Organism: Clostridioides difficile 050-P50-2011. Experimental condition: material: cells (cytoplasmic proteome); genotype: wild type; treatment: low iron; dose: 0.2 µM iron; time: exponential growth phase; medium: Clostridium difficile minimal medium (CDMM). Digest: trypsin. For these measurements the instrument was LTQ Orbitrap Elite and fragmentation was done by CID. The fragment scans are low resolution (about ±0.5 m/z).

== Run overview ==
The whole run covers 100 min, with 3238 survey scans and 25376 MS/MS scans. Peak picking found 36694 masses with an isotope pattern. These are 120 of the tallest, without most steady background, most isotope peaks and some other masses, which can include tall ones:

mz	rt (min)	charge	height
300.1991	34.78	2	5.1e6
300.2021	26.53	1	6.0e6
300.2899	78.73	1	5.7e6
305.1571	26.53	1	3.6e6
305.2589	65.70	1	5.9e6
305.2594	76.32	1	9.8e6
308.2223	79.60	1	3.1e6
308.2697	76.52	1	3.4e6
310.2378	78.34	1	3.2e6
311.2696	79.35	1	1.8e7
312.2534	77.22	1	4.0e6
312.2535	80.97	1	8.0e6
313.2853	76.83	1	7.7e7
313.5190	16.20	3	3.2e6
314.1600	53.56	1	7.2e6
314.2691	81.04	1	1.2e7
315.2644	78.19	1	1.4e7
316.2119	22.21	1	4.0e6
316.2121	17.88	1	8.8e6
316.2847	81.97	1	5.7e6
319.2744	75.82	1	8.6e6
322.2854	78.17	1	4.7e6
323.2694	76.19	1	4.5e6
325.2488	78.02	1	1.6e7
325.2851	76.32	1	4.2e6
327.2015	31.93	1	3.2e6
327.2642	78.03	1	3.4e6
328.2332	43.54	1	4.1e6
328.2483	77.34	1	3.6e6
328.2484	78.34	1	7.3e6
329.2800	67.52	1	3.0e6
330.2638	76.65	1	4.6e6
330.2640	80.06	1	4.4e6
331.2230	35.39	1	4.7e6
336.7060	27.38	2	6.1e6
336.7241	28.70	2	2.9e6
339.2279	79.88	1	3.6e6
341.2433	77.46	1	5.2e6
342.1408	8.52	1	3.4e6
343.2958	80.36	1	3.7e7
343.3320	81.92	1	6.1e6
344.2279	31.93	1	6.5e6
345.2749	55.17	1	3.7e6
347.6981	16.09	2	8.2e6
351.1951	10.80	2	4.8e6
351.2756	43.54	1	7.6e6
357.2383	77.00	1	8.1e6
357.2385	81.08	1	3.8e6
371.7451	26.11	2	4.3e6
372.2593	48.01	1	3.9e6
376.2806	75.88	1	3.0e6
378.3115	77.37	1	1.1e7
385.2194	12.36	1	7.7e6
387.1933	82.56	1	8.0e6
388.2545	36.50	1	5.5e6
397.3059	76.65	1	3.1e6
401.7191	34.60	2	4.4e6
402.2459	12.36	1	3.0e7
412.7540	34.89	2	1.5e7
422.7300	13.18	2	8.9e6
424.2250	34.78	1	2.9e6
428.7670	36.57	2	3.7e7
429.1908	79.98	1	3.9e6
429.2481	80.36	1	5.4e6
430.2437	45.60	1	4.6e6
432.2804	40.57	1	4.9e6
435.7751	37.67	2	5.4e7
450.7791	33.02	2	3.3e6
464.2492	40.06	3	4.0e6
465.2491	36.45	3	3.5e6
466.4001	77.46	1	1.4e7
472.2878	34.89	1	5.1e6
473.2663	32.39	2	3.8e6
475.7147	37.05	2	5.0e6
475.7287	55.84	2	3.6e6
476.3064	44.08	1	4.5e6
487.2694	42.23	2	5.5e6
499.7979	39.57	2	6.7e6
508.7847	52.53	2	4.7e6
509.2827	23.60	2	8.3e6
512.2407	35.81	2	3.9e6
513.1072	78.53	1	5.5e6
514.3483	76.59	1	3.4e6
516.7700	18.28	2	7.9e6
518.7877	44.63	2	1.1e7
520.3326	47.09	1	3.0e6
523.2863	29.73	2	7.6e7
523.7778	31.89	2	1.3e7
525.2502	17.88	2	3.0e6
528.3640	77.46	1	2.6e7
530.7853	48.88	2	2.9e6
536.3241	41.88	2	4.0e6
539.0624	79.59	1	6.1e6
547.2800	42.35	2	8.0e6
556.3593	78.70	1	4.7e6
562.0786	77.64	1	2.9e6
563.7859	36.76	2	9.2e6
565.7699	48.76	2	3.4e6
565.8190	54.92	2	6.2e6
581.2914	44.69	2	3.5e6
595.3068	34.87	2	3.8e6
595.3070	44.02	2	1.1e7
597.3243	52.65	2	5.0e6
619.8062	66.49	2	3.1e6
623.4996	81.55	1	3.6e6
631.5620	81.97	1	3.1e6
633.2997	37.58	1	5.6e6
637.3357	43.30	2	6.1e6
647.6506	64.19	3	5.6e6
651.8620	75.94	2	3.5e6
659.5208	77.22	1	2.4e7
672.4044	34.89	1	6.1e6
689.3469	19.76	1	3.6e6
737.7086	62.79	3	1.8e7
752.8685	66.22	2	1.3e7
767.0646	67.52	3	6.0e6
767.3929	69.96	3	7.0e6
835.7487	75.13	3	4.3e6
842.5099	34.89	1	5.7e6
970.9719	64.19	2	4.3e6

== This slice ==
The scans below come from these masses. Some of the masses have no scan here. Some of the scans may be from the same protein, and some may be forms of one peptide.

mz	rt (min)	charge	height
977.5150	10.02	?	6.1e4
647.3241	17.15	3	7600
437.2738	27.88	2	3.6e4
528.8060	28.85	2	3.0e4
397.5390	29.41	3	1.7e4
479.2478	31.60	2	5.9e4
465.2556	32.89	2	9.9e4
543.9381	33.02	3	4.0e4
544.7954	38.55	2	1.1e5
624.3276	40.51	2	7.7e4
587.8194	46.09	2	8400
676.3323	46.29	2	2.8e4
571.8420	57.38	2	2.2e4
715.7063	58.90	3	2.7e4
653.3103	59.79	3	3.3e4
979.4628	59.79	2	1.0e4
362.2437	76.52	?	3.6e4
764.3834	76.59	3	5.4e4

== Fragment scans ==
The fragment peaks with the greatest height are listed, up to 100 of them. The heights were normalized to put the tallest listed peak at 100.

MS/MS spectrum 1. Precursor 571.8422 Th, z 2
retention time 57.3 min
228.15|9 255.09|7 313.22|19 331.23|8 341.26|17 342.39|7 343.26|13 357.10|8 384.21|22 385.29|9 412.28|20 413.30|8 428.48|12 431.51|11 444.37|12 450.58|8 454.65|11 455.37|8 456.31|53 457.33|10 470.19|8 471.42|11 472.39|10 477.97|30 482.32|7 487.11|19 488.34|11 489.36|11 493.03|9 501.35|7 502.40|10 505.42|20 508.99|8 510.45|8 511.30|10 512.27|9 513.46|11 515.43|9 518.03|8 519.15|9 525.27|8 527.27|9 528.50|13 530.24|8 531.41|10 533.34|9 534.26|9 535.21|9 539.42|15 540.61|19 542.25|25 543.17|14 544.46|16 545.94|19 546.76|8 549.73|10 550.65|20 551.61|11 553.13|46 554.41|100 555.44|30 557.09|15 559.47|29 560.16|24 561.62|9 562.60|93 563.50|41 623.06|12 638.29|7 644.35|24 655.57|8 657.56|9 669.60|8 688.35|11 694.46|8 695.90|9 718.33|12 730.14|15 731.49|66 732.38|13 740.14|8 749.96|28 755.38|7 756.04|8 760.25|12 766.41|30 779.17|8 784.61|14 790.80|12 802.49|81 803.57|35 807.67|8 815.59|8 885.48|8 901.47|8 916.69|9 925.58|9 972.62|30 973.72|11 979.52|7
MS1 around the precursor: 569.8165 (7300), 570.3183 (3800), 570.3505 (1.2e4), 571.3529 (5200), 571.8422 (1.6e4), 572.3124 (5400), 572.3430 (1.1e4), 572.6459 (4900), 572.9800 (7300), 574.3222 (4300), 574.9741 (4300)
Call: GIGLASAEILAK
Confidence: almost certain
Next best: none in contention
What each peak is:
| m/z | ion |
|---|---|
| 331.23 | y3+ +LAK |
| 444.37 | y4+ +I |
| 644.35 | y6+ +AE |
| 731.49 | y7+ +S |
| 802.49 | y8+ +A |
| 972.62 | y10+ +GL |
| 228.15 | b3+ +GIG |
| 341.26 | b4+ +L |
| 412.28 | b5+ +A |
| 925.58 | b10+ |
| 482.32 | b6-NH3+ |
| 979.52 | b11-NH3+ |
| 313.22 | a4+ or y3-H2O+ |
| 562.60 | precursor-H2O++ |
| 413.30 | b5+ iso1 |
| 732.38 | y7+ iso1 |
| 803.57 | y8+ iso1 |
| 973.72 | y10+ iso1 |

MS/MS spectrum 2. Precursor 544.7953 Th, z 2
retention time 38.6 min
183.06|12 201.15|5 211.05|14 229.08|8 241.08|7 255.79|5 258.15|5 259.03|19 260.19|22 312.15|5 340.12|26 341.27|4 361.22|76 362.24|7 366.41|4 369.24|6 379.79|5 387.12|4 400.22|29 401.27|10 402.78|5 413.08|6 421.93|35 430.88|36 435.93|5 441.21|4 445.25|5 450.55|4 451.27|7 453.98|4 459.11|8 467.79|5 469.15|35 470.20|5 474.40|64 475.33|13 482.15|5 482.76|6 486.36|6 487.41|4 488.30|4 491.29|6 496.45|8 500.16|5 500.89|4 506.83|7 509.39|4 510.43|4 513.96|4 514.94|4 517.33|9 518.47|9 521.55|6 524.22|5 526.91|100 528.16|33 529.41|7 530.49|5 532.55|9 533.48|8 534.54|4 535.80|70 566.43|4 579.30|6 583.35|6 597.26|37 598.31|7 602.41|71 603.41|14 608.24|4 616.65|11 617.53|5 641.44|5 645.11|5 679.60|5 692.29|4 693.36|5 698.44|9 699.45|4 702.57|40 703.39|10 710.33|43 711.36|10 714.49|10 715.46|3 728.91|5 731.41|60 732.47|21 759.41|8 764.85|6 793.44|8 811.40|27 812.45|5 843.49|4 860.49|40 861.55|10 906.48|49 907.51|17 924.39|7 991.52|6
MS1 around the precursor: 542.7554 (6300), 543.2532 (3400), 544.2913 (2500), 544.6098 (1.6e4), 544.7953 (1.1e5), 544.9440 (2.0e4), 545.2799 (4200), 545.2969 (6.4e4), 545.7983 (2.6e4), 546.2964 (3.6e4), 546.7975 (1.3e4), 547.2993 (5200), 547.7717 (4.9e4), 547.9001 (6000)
Call: EVEEQLTIK
Confidence: almost certain
Next best: none in contention
What each peak is:
| m/z | ion |
|---|---|
| 260.19 | y2+ +IK |
| 361.22 | y3+ +T |
| 474.40 | y4+ +L |
| 602.41 | y5+ +Q |
| 731.41 | y6+ +E |
| 860.49 | y7+ +E |
| 430.88 | y7++ |
| 229.08 | b2+ +EV |
| 714.49 | y6-NH3+ |
| 843.49 | y7-NH3+ |
| 211.05 | b2-H2O+ |
| 340.12 | b3-H2O+ |
| 597.26 | b5-H2O+ |
| 710.33 | b6-H2O+ |
| 811.40 | b7-H2O+ |
| 924.39 | b8-H2O+ |
| 201.15 | a2+ |
| 535.80 | precursor-H2O++ |
| 362.24 | y3+ iso1 |
| 475.33 | y4+ iso1 |
| 603.41 | y5+ iso1 |
| 715.46 | y6-NH3+ iso1 |
| 732.47 | y6+ iso1 |
| 861.55 | y7+ iso1 |

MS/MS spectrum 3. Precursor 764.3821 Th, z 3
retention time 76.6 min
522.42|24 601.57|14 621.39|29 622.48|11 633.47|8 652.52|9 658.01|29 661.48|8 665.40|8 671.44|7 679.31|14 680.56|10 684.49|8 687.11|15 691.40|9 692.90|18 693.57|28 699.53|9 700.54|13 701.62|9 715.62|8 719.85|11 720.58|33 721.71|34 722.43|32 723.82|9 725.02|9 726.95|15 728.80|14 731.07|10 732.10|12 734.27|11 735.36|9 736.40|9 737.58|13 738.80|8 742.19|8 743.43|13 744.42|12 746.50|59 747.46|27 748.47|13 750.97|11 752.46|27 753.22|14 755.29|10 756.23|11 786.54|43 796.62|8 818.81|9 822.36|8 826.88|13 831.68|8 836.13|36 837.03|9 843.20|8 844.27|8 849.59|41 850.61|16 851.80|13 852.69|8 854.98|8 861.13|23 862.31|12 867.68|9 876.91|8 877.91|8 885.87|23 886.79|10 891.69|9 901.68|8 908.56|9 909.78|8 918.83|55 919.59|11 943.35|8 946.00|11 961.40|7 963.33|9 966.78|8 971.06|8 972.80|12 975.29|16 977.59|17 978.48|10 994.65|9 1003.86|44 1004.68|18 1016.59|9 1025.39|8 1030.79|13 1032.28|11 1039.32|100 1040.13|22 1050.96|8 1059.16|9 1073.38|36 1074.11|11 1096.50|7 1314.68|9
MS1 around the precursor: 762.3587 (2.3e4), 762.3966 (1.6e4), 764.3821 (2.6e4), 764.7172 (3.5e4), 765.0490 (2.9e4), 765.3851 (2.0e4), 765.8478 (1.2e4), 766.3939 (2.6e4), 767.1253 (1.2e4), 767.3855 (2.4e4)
Call: DVAGLDEEKEDLQEVVDFLK
Confidence: almost certain
Next best: none in contention
What each peak is:
| m/z | ion |
|---|---|
| 522.42 | y4+ |
| 621.39 | y5+ +V |
| 720.58 | y6+ +V |
| 849.59 | y7+ +E |
| 977.59 | y8+ +Q |
| 732.10 | y12++ |
| 796.62 | y13++ +E |
| 861.13 | y14++ +E |
| 918.83 | y15++ +D |
| 975.29 | y16++ +L |
| 1003.86 | y17++ +G |
| 1039.32 | y18++ +A |
| 601.57 | b11++ |
| 1314.68 | b12+ +L |
| 658.01 | b12++ |
| 721.71 | b13++ +Q |
| 786.54 | b14++ +E |
| 836.13 | b15++ +V |
| 1016.59 | b18++ +VDF |
| 1073.38 | b19++ +L |
| 622.48 | y5+ iso1 |
| 850.61 | y7+ iso1 |
| 978.48 | y8+ iso1 |

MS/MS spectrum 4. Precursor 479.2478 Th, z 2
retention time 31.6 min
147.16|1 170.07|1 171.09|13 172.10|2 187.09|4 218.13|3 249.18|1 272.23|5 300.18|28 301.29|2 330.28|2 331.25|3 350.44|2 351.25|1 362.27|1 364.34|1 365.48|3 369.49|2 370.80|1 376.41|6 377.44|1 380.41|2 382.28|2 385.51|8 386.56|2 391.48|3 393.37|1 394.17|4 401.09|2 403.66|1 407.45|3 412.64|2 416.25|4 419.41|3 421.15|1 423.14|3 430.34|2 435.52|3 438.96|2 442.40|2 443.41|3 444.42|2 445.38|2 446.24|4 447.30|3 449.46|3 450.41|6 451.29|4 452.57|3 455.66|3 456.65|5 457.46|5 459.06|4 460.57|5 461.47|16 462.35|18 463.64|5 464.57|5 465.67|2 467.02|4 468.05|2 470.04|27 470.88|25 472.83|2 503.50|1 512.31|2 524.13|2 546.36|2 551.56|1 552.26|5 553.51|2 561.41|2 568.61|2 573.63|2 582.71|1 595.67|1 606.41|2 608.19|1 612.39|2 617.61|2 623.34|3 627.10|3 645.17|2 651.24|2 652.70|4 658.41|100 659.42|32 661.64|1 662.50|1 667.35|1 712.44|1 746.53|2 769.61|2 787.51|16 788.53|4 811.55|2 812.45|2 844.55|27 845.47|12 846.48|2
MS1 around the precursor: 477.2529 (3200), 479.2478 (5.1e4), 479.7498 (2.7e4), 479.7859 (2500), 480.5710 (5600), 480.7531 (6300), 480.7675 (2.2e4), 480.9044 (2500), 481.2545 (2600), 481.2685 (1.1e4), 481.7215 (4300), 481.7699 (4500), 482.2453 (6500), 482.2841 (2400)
Call: IGEPDDIAK
Confidence: almost certain
Next best: none in contention
What each peak is:
| m/z | ion |
|---|---|
| 218.13 | y2+ +AK |
| 331.25 | y3+ +I |
| 446.24 | y4+ +D |
| 658.41 | y6+ +PD |
| 787.51 | y7+ +E |
| 844.55 | y8+ +G |
| 171.09 | b2+ +IG |
| 300.18 | b3+ +E |
| 512.31 | b5+ +PD |
| 811.55 | b8+ +DIA |
| 470.04 | precursor-H2O++ |
| 659.42 | y6+ iso1 |
| 788.53 | y7+ iso1 |
| 845.47 | y8+ iso1 |

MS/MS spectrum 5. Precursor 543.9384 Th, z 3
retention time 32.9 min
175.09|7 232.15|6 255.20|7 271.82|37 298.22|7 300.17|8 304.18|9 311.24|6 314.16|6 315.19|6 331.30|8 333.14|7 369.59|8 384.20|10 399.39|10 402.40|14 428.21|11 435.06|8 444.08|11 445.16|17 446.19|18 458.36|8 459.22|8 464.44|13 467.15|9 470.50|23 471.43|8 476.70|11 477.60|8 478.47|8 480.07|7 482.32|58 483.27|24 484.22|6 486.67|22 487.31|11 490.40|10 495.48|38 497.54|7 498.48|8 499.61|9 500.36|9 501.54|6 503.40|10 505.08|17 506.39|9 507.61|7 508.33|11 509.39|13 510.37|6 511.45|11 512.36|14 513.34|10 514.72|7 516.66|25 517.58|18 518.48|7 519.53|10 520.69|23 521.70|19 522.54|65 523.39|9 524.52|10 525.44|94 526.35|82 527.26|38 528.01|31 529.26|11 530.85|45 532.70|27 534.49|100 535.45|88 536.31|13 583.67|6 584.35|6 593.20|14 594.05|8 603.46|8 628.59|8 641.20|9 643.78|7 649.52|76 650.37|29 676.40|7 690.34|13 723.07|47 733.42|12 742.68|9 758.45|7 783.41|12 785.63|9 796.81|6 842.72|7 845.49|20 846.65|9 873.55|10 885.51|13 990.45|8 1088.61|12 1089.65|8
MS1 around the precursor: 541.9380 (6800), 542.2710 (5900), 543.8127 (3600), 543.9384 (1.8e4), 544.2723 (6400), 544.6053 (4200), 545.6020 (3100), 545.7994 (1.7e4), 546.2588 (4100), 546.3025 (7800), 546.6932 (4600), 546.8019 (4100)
Call: ANM[Oxidation]LDEKGNVPNVGR
Confidence: almost certain
Next best: none in contention
What each peak is:
| m/z | ion |
|---|---|
| 175.09 | y1+ +R |
| 232.15 | y2+ +G |
| 331.30 | y3+ +V |
| 445.16 | y4+ +N |
| 271.82 | y5++ +P |
| 649.52 | y12++ |
| 723.07 | y13++ +M[Oxidation] |
| 482.32 | y13+++ |
| 333.14 | b3+ +ANM[Oxidation] |
| 446.19 | b4+ +L |
| 690.34 | b6+ +DE |
| 495.48 | b9++ +KGN |
| 1088.61 | b10+ +V |
| 428.21 | b4-H2O+ or y4-NH3+ |
| 593.20 | b11++ or y11++ |
| 1089.65 | b10+ iso1 |

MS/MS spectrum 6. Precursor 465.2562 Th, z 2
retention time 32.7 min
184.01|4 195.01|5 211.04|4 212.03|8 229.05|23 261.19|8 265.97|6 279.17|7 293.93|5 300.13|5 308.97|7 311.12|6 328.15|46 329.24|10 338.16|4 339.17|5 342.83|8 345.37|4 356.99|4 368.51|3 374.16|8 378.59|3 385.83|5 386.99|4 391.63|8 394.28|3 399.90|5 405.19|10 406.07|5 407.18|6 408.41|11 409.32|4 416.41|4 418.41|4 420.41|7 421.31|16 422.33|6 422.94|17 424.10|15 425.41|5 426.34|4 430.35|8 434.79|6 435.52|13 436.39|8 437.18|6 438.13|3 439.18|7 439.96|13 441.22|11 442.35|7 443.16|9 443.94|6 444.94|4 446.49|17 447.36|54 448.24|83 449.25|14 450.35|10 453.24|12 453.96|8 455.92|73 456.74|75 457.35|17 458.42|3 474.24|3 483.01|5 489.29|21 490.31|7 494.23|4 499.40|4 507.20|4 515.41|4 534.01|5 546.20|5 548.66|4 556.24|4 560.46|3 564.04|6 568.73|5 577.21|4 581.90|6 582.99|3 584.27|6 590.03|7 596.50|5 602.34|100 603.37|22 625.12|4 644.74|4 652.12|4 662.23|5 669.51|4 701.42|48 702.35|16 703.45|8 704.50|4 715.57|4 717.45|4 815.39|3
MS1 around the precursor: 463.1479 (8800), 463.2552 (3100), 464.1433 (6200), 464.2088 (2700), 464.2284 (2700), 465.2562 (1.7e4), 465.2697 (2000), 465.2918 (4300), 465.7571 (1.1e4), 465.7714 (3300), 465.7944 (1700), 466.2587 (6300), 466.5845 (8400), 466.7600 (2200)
Call: NNVIDINK
Confidence: almost certain
Next best: none in contention
What each peak is:
| m/z | ion |
|---|---|
| 261.19 | y2+ +NK |
| 374.16 | y3+ +I |
| 489.29 | y4+ +D |
| 602.34 | y5+ +I |
| 701.42 | y6+ +V |
| 408.41 | y7++ +N |
| 229.05 | b2+ +NN |
| 328.15 | b3+ +V |
| 441.22 | b4+ +I |
| 556.24 | b5+ +D |
| 211.04 | b2-H2O+ |
| 212.03 | b2-NH3+ |
| 311.12 | b3-NH3+ |
| 300.13 | a3+ |
| 455.92 | precursor-H2O++ |
| 490.31 | y4+ iso1 |
| 603.37 | y5+ iso1 |
| 702.35 | y6+ iso1 |

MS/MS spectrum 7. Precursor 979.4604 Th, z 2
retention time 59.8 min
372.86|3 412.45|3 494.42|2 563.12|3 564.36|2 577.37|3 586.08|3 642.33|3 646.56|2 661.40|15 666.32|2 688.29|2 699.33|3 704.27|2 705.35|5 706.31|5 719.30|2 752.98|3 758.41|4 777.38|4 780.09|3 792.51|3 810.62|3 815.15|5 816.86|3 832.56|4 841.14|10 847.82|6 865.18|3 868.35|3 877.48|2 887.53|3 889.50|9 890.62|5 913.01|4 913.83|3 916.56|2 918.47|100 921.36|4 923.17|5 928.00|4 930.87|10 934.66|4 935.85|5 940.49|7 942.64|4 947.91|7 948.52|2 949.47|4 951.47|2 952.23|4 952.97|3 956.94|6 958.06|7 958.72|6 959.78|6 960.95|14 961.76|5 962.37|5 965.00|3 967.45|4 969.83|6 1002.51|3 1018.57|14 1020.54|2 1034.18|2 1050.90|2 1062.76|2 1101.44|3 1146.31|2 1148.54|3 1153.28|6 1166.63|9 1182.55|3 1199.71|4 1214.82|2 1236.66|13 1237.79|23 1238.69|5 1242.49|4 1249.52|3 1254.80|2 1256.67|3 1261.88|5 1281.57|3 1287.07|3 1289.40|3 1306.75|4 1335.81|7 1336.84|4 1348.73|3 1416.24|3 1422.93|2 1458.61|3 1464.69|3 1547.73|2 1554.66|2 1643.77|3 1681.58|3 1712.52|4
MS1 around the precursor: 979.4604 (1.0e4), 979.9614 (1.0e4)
Call: NYSEEVAFEIDQETKR
Confidence: almost certain
Next best: none in contention
What each peak is:
| m/z | ion |
|---|---|
| 661.40 | y5+ |
| 889.50 | y7+ +ID |
| 1018.57 | y8+ +E |
| 1236.66 | y10+ +AF |
| 1335.81 | y11+ +V |
| 1464.69 | y12+ +E |
| 841.14 | y14++ +SE |
| 940.49 | b8+ |
| 1182.55 | b10+ +EI |
| 1554.66 | b13+ +DQE |
| 758.41 | y6-H2O+ |
| 704.27 | b6-H2O+ |
| 705.35 | b6-NH3+ |
| 890.62 | y7+ iso1 |
| 1336.84 | y11+ iso1 |

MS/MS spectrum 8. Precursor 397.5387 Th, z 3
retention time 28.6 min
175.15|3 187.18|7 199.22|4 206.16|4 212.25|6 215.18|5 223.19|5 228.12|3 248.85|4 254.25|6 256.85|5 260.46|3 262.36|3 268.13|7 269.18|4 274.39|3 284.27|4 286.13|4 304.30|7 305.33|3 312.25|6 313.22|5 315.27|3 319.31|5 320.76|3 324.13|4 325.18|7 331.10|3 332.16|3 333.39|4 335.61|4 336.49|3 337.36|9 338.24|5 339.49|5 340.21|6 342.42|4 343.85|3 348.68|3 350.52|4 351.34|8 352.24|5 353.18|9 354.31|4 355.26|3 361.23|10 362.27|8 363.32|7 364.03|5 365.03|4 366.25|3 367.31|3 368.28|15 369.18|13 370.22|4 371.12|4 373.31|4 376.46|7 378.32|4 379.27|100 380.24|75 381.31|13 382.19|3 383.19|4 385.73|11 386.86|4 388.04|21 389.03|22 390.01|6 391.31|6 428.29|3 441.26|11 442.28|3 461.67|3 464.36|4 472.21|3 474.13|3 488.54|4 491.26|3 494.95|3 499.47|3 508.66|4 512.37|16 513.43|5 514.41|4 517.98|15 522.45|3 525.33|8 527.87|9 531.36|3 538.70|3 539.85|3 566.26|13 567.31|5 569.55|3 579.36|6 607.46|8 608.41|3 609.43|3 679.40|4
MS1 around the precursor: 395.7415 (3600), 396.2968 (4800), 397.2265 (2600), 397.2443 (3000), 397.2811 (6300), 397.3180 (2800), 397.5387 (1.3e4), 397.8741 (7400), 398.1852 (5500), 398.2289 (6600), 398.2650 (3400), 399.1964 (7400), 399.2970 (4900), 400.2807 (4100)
Call: HNLSNLAEHR
Confidence: highly likely
Next best: none in contention
What each peak is:
| m/z | ion |
|---|---|
| 175.15 | y1+ +R |
| 312.25 | y2+ +H |
| 441.26 | y3+ +E |
| 512.37 | y4+ +A |
| 566.26 | b5+ |
| 679.40 | b6+ +L |
| 361.23 | y6-H2O++ |
| 337.36 | a3+ |
| 442.28 | y3+ iso1 |
| 513.43 | y4+ iso1 |
| 567.31 | b5+ iso1 |

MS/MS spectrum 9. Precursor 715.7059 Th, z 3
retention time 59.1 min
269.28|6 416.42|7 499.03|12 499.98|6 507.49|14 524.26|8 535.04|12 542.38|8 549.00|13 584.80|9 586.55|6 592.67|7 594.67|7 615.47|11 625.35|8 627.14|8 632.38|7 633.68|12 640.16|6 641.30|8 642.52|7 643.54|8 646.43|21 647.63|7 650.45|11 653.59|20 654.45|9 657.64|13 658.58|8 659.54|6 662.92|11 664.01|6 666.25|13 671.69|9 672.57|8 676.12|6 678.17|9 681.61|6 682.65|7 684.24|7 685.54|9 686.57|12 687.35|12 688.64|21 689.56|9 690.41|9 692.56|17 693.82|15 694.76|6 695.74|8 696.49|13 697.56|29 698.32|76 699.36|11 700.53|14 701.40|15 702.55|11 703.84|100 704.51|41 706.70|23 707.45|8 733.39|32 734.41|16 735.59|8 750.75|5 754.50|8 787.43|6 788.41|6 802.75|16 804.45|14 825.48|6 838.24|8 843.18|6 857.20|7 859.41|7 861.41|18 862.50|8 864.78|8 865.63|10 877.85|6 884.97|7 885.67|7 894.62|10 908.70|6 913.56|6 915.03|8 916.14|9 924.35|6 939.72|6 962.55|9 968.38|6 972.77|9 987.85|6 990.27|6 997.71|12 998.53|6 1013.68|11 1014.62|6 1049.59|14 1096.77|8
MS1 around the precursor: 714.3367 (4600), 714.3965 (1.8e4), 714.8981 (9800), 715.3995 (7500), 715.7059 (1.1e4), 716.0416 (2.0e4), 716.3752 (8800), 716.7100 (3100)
Call: VAEELVLKDVSTGASNDLER
Confidence: almost certain
Next best: none in contention
What each peak is:
| m/z | ion |
|---|---|
| 646.43 | y5+ |
| 733.39 | y6+ +S |
| 804.45 | y7+ +A |
| 861.41 | y8+ +G |
| 962.55 | y9+ +T |
| 1049.59 | y10+ +S |
| 632.38 | y12++ +DV |
| 696.49 | y13++ +K |
| 802.75 | y15++ +VL |
| 542.38 | b5+ |
| 641.30 | b6+ +V |
| 754.50 | b7+ +L |
| 997.71 | b9+ +KD |
| 1096.77 | b10+ +V |
| 549.00 | b10++ |
| 671.69 | b13++ +STG |
| 787.43 | y7-NH3+ |
| 698.32 | b14-H2O++ or b14-NH3++ |
| 647.63 | y5+ iso1 |
| 734.41 | y6+ iso1 |
| 862.50 | y8+ iso1 |
| 998.53 | b9+ iso1 |

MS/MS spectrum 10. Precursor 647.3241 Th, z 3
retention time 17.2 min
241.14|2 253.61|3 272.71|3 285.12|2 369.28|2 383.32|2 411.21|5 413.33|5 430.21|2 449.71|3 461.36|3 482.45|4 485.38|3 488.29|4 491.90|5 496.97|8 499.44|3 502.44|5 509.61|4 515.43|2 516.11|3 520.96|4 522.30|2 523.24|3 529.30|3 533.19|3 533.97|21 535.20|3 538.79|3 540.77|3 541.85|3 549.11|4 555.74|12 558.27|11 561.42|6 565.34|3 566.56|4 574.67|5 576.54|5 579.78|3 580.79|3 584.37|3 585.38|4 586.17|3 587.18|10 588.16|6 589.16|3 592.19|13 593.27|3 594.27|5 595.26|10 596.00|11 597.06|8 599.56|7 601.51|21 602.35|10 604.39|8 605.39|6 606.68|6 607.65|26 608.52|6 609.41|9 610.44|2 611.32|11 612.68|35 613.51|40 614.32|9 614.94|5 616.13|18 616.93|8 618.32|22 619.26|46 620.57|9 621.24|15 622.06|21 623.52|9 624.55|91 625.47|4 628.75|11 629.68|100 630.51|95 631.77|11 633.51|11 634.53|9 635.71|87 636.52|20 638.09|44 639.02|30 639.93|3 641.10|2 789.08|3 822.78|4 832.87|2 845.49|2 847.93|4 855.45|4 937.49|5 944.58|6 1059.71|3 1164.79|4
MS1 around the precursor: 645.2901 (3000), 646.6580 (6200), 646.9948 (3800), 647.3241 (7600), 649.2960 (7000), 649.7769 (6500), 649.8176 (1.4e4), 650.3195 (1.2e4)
Call: unidentified

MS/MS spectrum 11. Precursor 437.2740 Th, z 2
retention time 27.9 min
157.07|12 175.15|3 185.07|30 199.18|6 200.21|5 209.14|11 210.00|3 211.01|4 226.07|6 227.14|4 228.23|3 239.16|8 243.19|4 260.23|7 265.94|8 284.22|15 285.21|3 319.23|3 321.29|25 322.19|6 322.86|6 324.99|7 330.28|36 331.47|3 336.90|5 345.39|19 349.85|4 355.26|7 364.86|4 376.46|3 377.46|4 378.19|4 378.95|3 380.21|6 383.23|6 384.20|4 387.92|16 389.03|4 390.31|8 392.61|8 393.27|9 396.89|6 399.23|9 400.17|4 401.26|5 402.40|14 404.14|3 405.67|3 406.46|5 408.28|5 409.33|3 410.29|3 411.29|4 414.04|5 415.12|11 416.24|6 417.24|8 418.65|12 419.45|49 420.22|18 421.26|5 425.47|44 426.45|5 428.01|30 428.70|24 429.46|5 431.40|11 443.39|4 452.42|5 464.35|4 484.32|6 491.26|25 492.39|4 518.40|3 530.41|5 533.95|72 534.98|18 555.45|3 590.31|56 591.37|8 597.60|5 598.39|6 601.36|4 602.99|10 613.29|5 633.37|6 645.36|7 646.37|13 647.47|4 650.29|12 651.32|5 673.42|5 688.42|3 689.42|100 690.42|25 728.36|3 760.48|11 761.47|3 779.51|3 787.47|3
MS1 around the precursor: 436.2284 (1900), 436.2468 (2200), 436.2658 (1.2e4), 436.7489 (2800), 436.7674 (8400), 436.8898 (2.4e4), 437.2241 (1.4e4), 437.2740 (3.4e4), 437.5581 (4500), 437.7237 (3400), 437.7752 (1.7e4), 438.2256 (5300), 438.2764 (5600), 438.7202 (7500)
Call: IAVVTAATK
Confidence: almost certain
Next best: none in contention
What each peak is:
| m/z | ion |
|---|---|
| 319.23 | y3+ +ATK |
| 390.31 | y4+ +A |
| 491.26 | y5+ +T |
| 590.31 | y6+ +V |
| 689.42 | y7+ +V |
| 345.39 | y7++ |
| 760.48 | y8+ +A |
| 185.07 | b2+ +IA |
| 284.22 | b3+ +V |
| 383.23 | b4+ +V |
| 484.32 | b5+ +T |
| 157.07 | a2+ |
| 492.39 | y5+ iso1 |
| 591.37 | y6+ iso1 |
| 690.42 | y7+ iso1 |
| 761.47 | y8+ iso1 |

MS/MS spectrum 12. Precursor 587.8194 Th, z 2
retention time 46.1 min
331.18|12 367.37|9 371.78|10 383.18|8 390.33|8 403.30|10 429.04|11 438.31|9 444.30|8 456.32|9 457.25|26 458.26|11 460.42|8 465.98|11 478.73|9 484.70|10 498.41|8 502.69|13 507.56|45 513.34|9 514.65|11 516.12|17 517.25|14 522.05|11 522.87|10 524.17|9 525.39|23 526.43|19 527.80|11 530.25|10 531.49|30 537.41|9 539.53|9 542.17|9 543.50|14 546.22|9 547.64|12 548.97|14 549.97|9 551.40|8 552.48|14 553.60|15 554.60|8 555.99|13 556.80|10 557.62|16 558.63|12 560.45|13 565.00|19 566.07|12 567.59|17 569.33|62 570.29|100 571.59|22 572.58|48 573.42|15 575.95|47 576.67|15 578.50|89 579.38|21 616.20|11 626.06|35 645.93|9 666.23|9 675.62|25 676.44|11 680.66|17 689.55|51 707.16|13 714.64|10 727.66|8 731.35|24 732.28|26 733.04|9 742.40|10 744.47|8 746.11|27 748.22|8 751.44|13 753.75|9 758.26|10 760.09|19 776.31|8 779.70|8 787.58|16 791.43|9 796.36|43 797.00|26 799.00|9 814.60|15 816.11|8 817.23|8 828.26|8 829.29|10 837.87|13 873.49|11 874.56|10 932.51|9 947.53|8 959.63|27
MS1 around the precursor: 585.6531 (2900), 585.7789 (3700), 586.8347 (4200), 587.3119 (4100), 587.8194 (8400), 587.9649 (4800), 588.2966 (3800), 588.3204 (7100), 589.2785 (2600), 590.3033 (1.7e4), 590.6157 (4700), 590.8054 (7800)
Call: TNDIQELTIK
Confidence: highly likely
Next best: none in contention
What each peak is:
| m/z | ion |
|---|---|
| 731.35 | y6+ |
| 959.63 | y8+ +DI |
| 331.18 | b3+ +TND |
| 444.30 | b4+ +I |
| 572.58 | b5+ +Q |
| 814.60 | b7+ +EL |
| 796.36 | b7-H2O+ |
| 578.50 | precursor-H2O++ |
| 573.42 | b5+ iso1 |

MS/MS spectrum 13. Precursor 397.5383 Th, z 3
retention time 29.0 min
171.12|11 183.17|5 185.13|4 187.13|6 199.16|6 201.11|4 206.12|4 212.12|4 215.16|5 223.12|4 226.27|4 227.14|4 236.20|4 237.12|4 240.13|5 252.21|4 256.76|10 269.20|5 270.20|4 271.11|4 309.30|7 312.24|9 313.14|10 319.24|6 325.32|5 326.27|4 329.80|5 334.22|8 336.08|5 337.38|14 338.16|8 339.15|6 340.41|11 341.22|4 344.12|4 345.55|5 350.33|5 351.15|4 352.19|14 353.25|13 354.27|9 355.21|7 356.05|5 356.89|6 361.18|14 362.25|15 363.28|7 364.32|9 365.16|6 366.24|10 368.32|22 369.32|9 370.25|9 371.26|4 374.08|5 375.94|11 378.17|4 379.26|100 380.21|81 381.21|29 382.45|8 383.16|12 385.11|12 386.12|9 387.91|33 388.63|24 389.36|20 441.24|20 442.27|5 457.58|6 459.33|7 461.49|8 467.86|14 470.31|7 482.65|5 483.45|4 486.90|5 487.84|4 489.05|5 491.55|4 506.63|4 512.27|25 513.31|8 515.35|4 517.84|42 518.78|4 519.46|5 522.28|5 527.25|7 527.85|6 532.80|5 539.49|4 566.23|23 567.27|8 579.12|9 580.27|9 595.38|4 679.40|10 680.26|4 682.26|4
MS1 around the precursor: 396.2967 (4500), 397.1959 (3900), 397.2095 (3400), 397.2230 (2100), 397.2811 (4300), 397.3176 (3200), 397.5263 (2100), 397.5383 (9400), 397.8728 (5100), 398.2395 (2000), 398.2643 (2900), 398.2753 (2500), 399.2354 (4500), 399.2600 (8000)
The same precursor as scan 8 and at about the same time. Recurring here: scan 8's b5+, b6+, y2+, y3+ and y4+.
Call: HNLSNLAEHR
Confidence: almost certain
Next best: none in contention
What each peak is:
| m/z | ion |
|---|---|
| 312.24 | y2+ +HR |
| 441.24 | y3+ +E |
| 512.27 | y4+ +A |
| 256.76 | y4++ |
| 313.14 | y5++ +L |
| 370.25 | y6++ +N |
| 252.21 | b2+ +HN |
| 566.23 | b5+ +LSN |
| 679.40 | b6+ +L |
| 340.41 | b6++ |
| 375.94 | b7++ +A |
| 442.27 | y3+ iso1 |
| 513.31 | y4+ iso1 |
| 567.27 | b5+ iso1 |
| 680.26 | b6+ iso1 |

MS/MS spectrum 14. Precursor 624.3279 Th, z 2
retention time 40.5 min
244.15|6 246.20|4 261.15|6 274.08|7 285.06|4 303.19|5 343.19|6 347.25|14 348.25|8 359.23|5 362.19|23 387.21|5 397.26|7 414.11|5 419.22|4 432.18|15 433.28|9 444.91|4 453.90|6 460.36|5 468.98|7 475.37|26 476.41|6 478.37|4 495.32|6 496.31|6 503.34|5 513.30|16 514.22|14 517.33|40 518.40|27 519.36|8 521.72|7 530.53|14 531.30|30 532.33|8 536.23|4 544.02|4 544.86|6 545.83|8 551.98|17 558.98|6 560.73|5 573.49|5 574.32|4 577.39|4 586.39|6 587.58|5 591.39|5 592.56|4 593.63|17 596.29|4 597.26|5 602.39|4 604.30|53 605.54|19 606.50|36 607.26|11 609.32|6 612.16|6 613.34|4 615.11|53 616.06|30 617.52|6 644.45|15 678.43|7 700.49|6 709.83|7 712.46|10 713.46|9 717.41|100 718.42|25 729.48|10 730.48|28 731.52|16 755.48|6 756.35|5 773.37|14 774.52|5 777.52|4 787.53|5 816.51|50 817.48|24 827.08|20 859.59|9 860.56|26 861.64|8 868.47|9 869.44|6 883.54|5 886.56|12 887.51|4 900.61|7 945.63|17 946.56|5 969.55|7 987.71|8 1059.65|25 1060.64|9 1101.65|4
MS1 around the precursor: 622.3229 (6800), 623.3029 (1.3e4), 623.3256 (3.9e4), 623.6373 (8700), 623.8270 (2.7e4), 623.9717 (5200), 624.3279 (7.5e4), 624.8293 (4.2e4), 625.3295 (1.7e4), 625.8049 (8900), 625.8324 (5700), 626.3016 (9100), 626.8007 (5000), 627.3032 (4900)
Call: TSNEVIELTNK
Confidence: almost certain
Next best: none in contention
What each peak is:
| m/z | ion |
|---|---|
| 261.15 | y2+ +NK |
| 362.19 | y3+ +T |
| 475.37 | y4+ +L |
| 604.30 | y5+ +E |
| 717.41 | y6+ +I |
| 816.51 | y7+ +V |
| 945.63 | y8+ +E |
| 1059.65 | y9+ +N |
| 530.53 | y9++ |
| 303.19 | b3+ +TSN |
| 432.18 | b4+ +E |
| 531.30 | b5+ +V |
| 644.45 | b6+ +I |
| 773.37 | b7+ +E |
| 886.56 | b8+ +L |
| 1101.65 | b10+ +TN |
| 244.15 | y2-NH3+ |
| 586.39 | y5-H2O+ |
| 700.49 | y6-NH3+ |
| 285.06 | b3-H2O+ |
| 414.11 | b4-H2O+ |
| 513.30 | b5-H2O+ |
| 755.48 | b7-H2O+ |
| 868.47 | b8-H2O+ |
| 969.55 | b9-H2O+ |
| 615.11 | precursor-H2O++ |
| 476.41 | y4+ iso1 |
| 532.33 | b5+ iso1 |
| 718.42 | y6+ iso1 |
| 774.52 | b7+ iso1 |
| 817.48 | y7+ iso1 |
| 887.51 | b8+ iso1 |
| 946.56 | y8+ iso1 |
| 1060.64 | y9+ iso1 |

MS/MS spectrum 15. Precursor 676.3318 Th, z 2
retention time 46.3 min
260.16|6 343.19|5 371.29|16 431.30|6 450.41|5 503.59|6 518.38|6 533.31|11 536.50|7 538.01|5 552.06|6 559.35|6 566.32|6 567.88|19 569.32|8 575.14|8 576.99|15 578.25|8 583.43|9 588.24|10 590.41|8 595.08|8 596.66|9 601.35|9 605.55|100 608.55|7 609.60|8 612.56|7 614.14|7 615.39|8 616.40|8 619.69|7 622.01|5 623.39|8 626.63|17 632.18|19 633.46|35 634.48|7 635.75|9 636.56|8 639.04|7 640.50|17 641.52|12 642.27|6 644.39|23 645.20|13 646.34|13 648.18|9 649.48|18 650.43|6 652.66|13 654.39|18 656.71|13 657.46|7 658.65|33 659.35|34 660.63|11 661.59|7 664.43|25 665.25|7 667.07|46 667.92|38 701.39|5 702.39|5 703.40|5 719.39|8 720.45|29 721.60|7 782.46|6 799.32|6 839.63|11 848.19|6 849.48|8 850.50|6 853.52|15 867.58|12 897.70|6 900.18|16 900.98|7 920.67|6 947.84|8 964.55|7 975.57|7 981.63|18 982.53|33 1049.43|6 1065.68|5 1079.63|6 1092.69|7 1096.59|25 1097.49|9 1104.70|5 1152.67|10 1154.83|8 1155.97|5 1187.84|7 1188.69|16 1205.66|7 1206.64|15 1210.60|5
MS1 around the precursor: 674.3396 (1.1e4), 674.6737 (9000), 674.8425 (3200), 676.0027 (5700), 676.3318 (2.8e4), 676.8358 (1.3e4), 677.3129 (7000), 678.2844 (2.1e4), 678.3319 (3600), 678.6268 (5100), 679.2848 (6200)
Call: AALDNM[Oxidation]SPEFIK
Confidence: almost certain
Next best: none in contention
What each peak is:
| m/z | ion |
|---|---|
| 536.50 | y4+ |
| 633.46 | y5+ +P |
| 720.45 | y6+ +S |
| 867.58 | y7+ +M[Oxidation] |
| 981.63 | y8+ +N |
| 1096.59 | y9+ +D |
| 605.55 | y10++ +L |
| 371.29 | b4+ |
| 719.39 | b7+ +NM[Oxidation]S |
| 1092.69 | b10+ +PEF |
| 1205.66 | b11+ +I |
| 518.38 | y4-H2O+ |
| 616.40 | y5-NH3+ |
| 703.40 | y6-NH3+ |
| 849.48 | y7-H2O+ |
| 964.55 | y8-NH3+ |
| 1079.63 | y9-NH3+ |
| 701.39 | b7-H2O+ |
| 799.32 | b8-NH3+ |
| 1188.69 | b11-NH3+ |
| 343.19 | a4+ |
| 667.07 | precursor-H2O++ |
| 634.48 | y5+ iso1 |
| 721.60 | y6+ iso1 |
| 1097.49 | y9+ iso1 |

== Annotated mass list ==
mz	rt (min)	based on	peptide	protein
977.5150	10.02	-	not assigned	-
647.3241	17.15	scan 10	not assigned	-
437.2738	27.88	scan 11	IAVVTAATK	NADP-dependent 7-alpha-hydroxysteroid dehydrogenase (A0A381KMU1)
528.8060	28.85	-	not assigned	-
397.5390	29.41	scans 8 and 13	HNLSNLAEHR	ABC-type transport system, sugar-family ATP-binding protein (Q18A68)
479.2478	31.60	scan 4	IGEPDDIAK	NADP-dependent 7-alpha-hydroxysteroid dehydrogenase (A0A381KMU1)
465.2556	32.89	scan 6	NNVIDINK	ATP-dependent zinc metalloprotease FtsH (A0A160X5H7)
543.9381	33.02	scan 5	ANM[Oxidation]LDEKGNVPNVGR	pbuG
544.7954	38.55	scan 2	EVEEQLTIK	ATP-dependent zinc metalloprotease FtsH (A0A160X5H7)
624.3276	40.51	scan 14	TSNEVIELTNK	ABC-type transport system, sugar-family ATP-binding protein (Q18A68)
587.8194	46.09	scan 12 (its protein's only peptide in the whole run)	TNDIQELTIK	Flagellar hook-length control protein FliK (A0A9P3WU66) (rests on one peptide)
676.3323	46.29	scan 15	AALDNM[Oxidation]SPEFIK	NADP-dependent 7-alpha-hydroxysteroid dehydrogenase (A0A381KMU1)
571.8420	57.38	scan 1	GIGLASAEILAK	NADP-dependent 7-alpha-hydroxysteroid dehydrogenase (A0A381KMU1)
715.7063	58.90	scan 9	VAEELVLKDVSTGASNDLER	ATP-dependent zinc metalloprotease FtsH (A0A160X5H7)
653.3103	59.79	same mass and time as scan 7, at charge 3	NYSEEVAFEIDQETKR	ATP-dependent zinc metalloprotease FtsH (A0A160X5H7)
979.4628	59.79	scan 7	NYSEEVAFEIDQETKR	ATP-dependent zinc metalloprotease FtsH (A0A160X5H7)
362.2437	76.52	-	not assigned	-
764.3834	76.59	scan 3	DVAGLDEEKEDLQEVVDFLK	ATP-dependent zinc metalloprotease FtsH (A0A160X5H7)

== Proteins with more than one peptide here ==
- Scans 1, 4, 11 and 15: 4 peptides of NADP-dependent 7-alpha-hydroxysteroid dehydrogenase (NCTC13307_05009, A0A381KMU1). These scans cover residues 8-28, 195-206 and 217-225 of its 262 residues.
- Scans 2, 3, 6, 7 and 9: 5 peptides of ATP-dependent zinc metalloprotease FtsH (ftsH_3, A0A160X5H7). These scans cover residues 164-183, 485-504, 544-559, 622-630 and 639-646 of its 656 residues.
- Scans 8, 13 and 14: 2 peptides of ABC-type transport system, sugar-family ATP-binding protein (CD630_08740, Q18A68). These scans cover residues 68-77 and 182-192 of its 251 residues.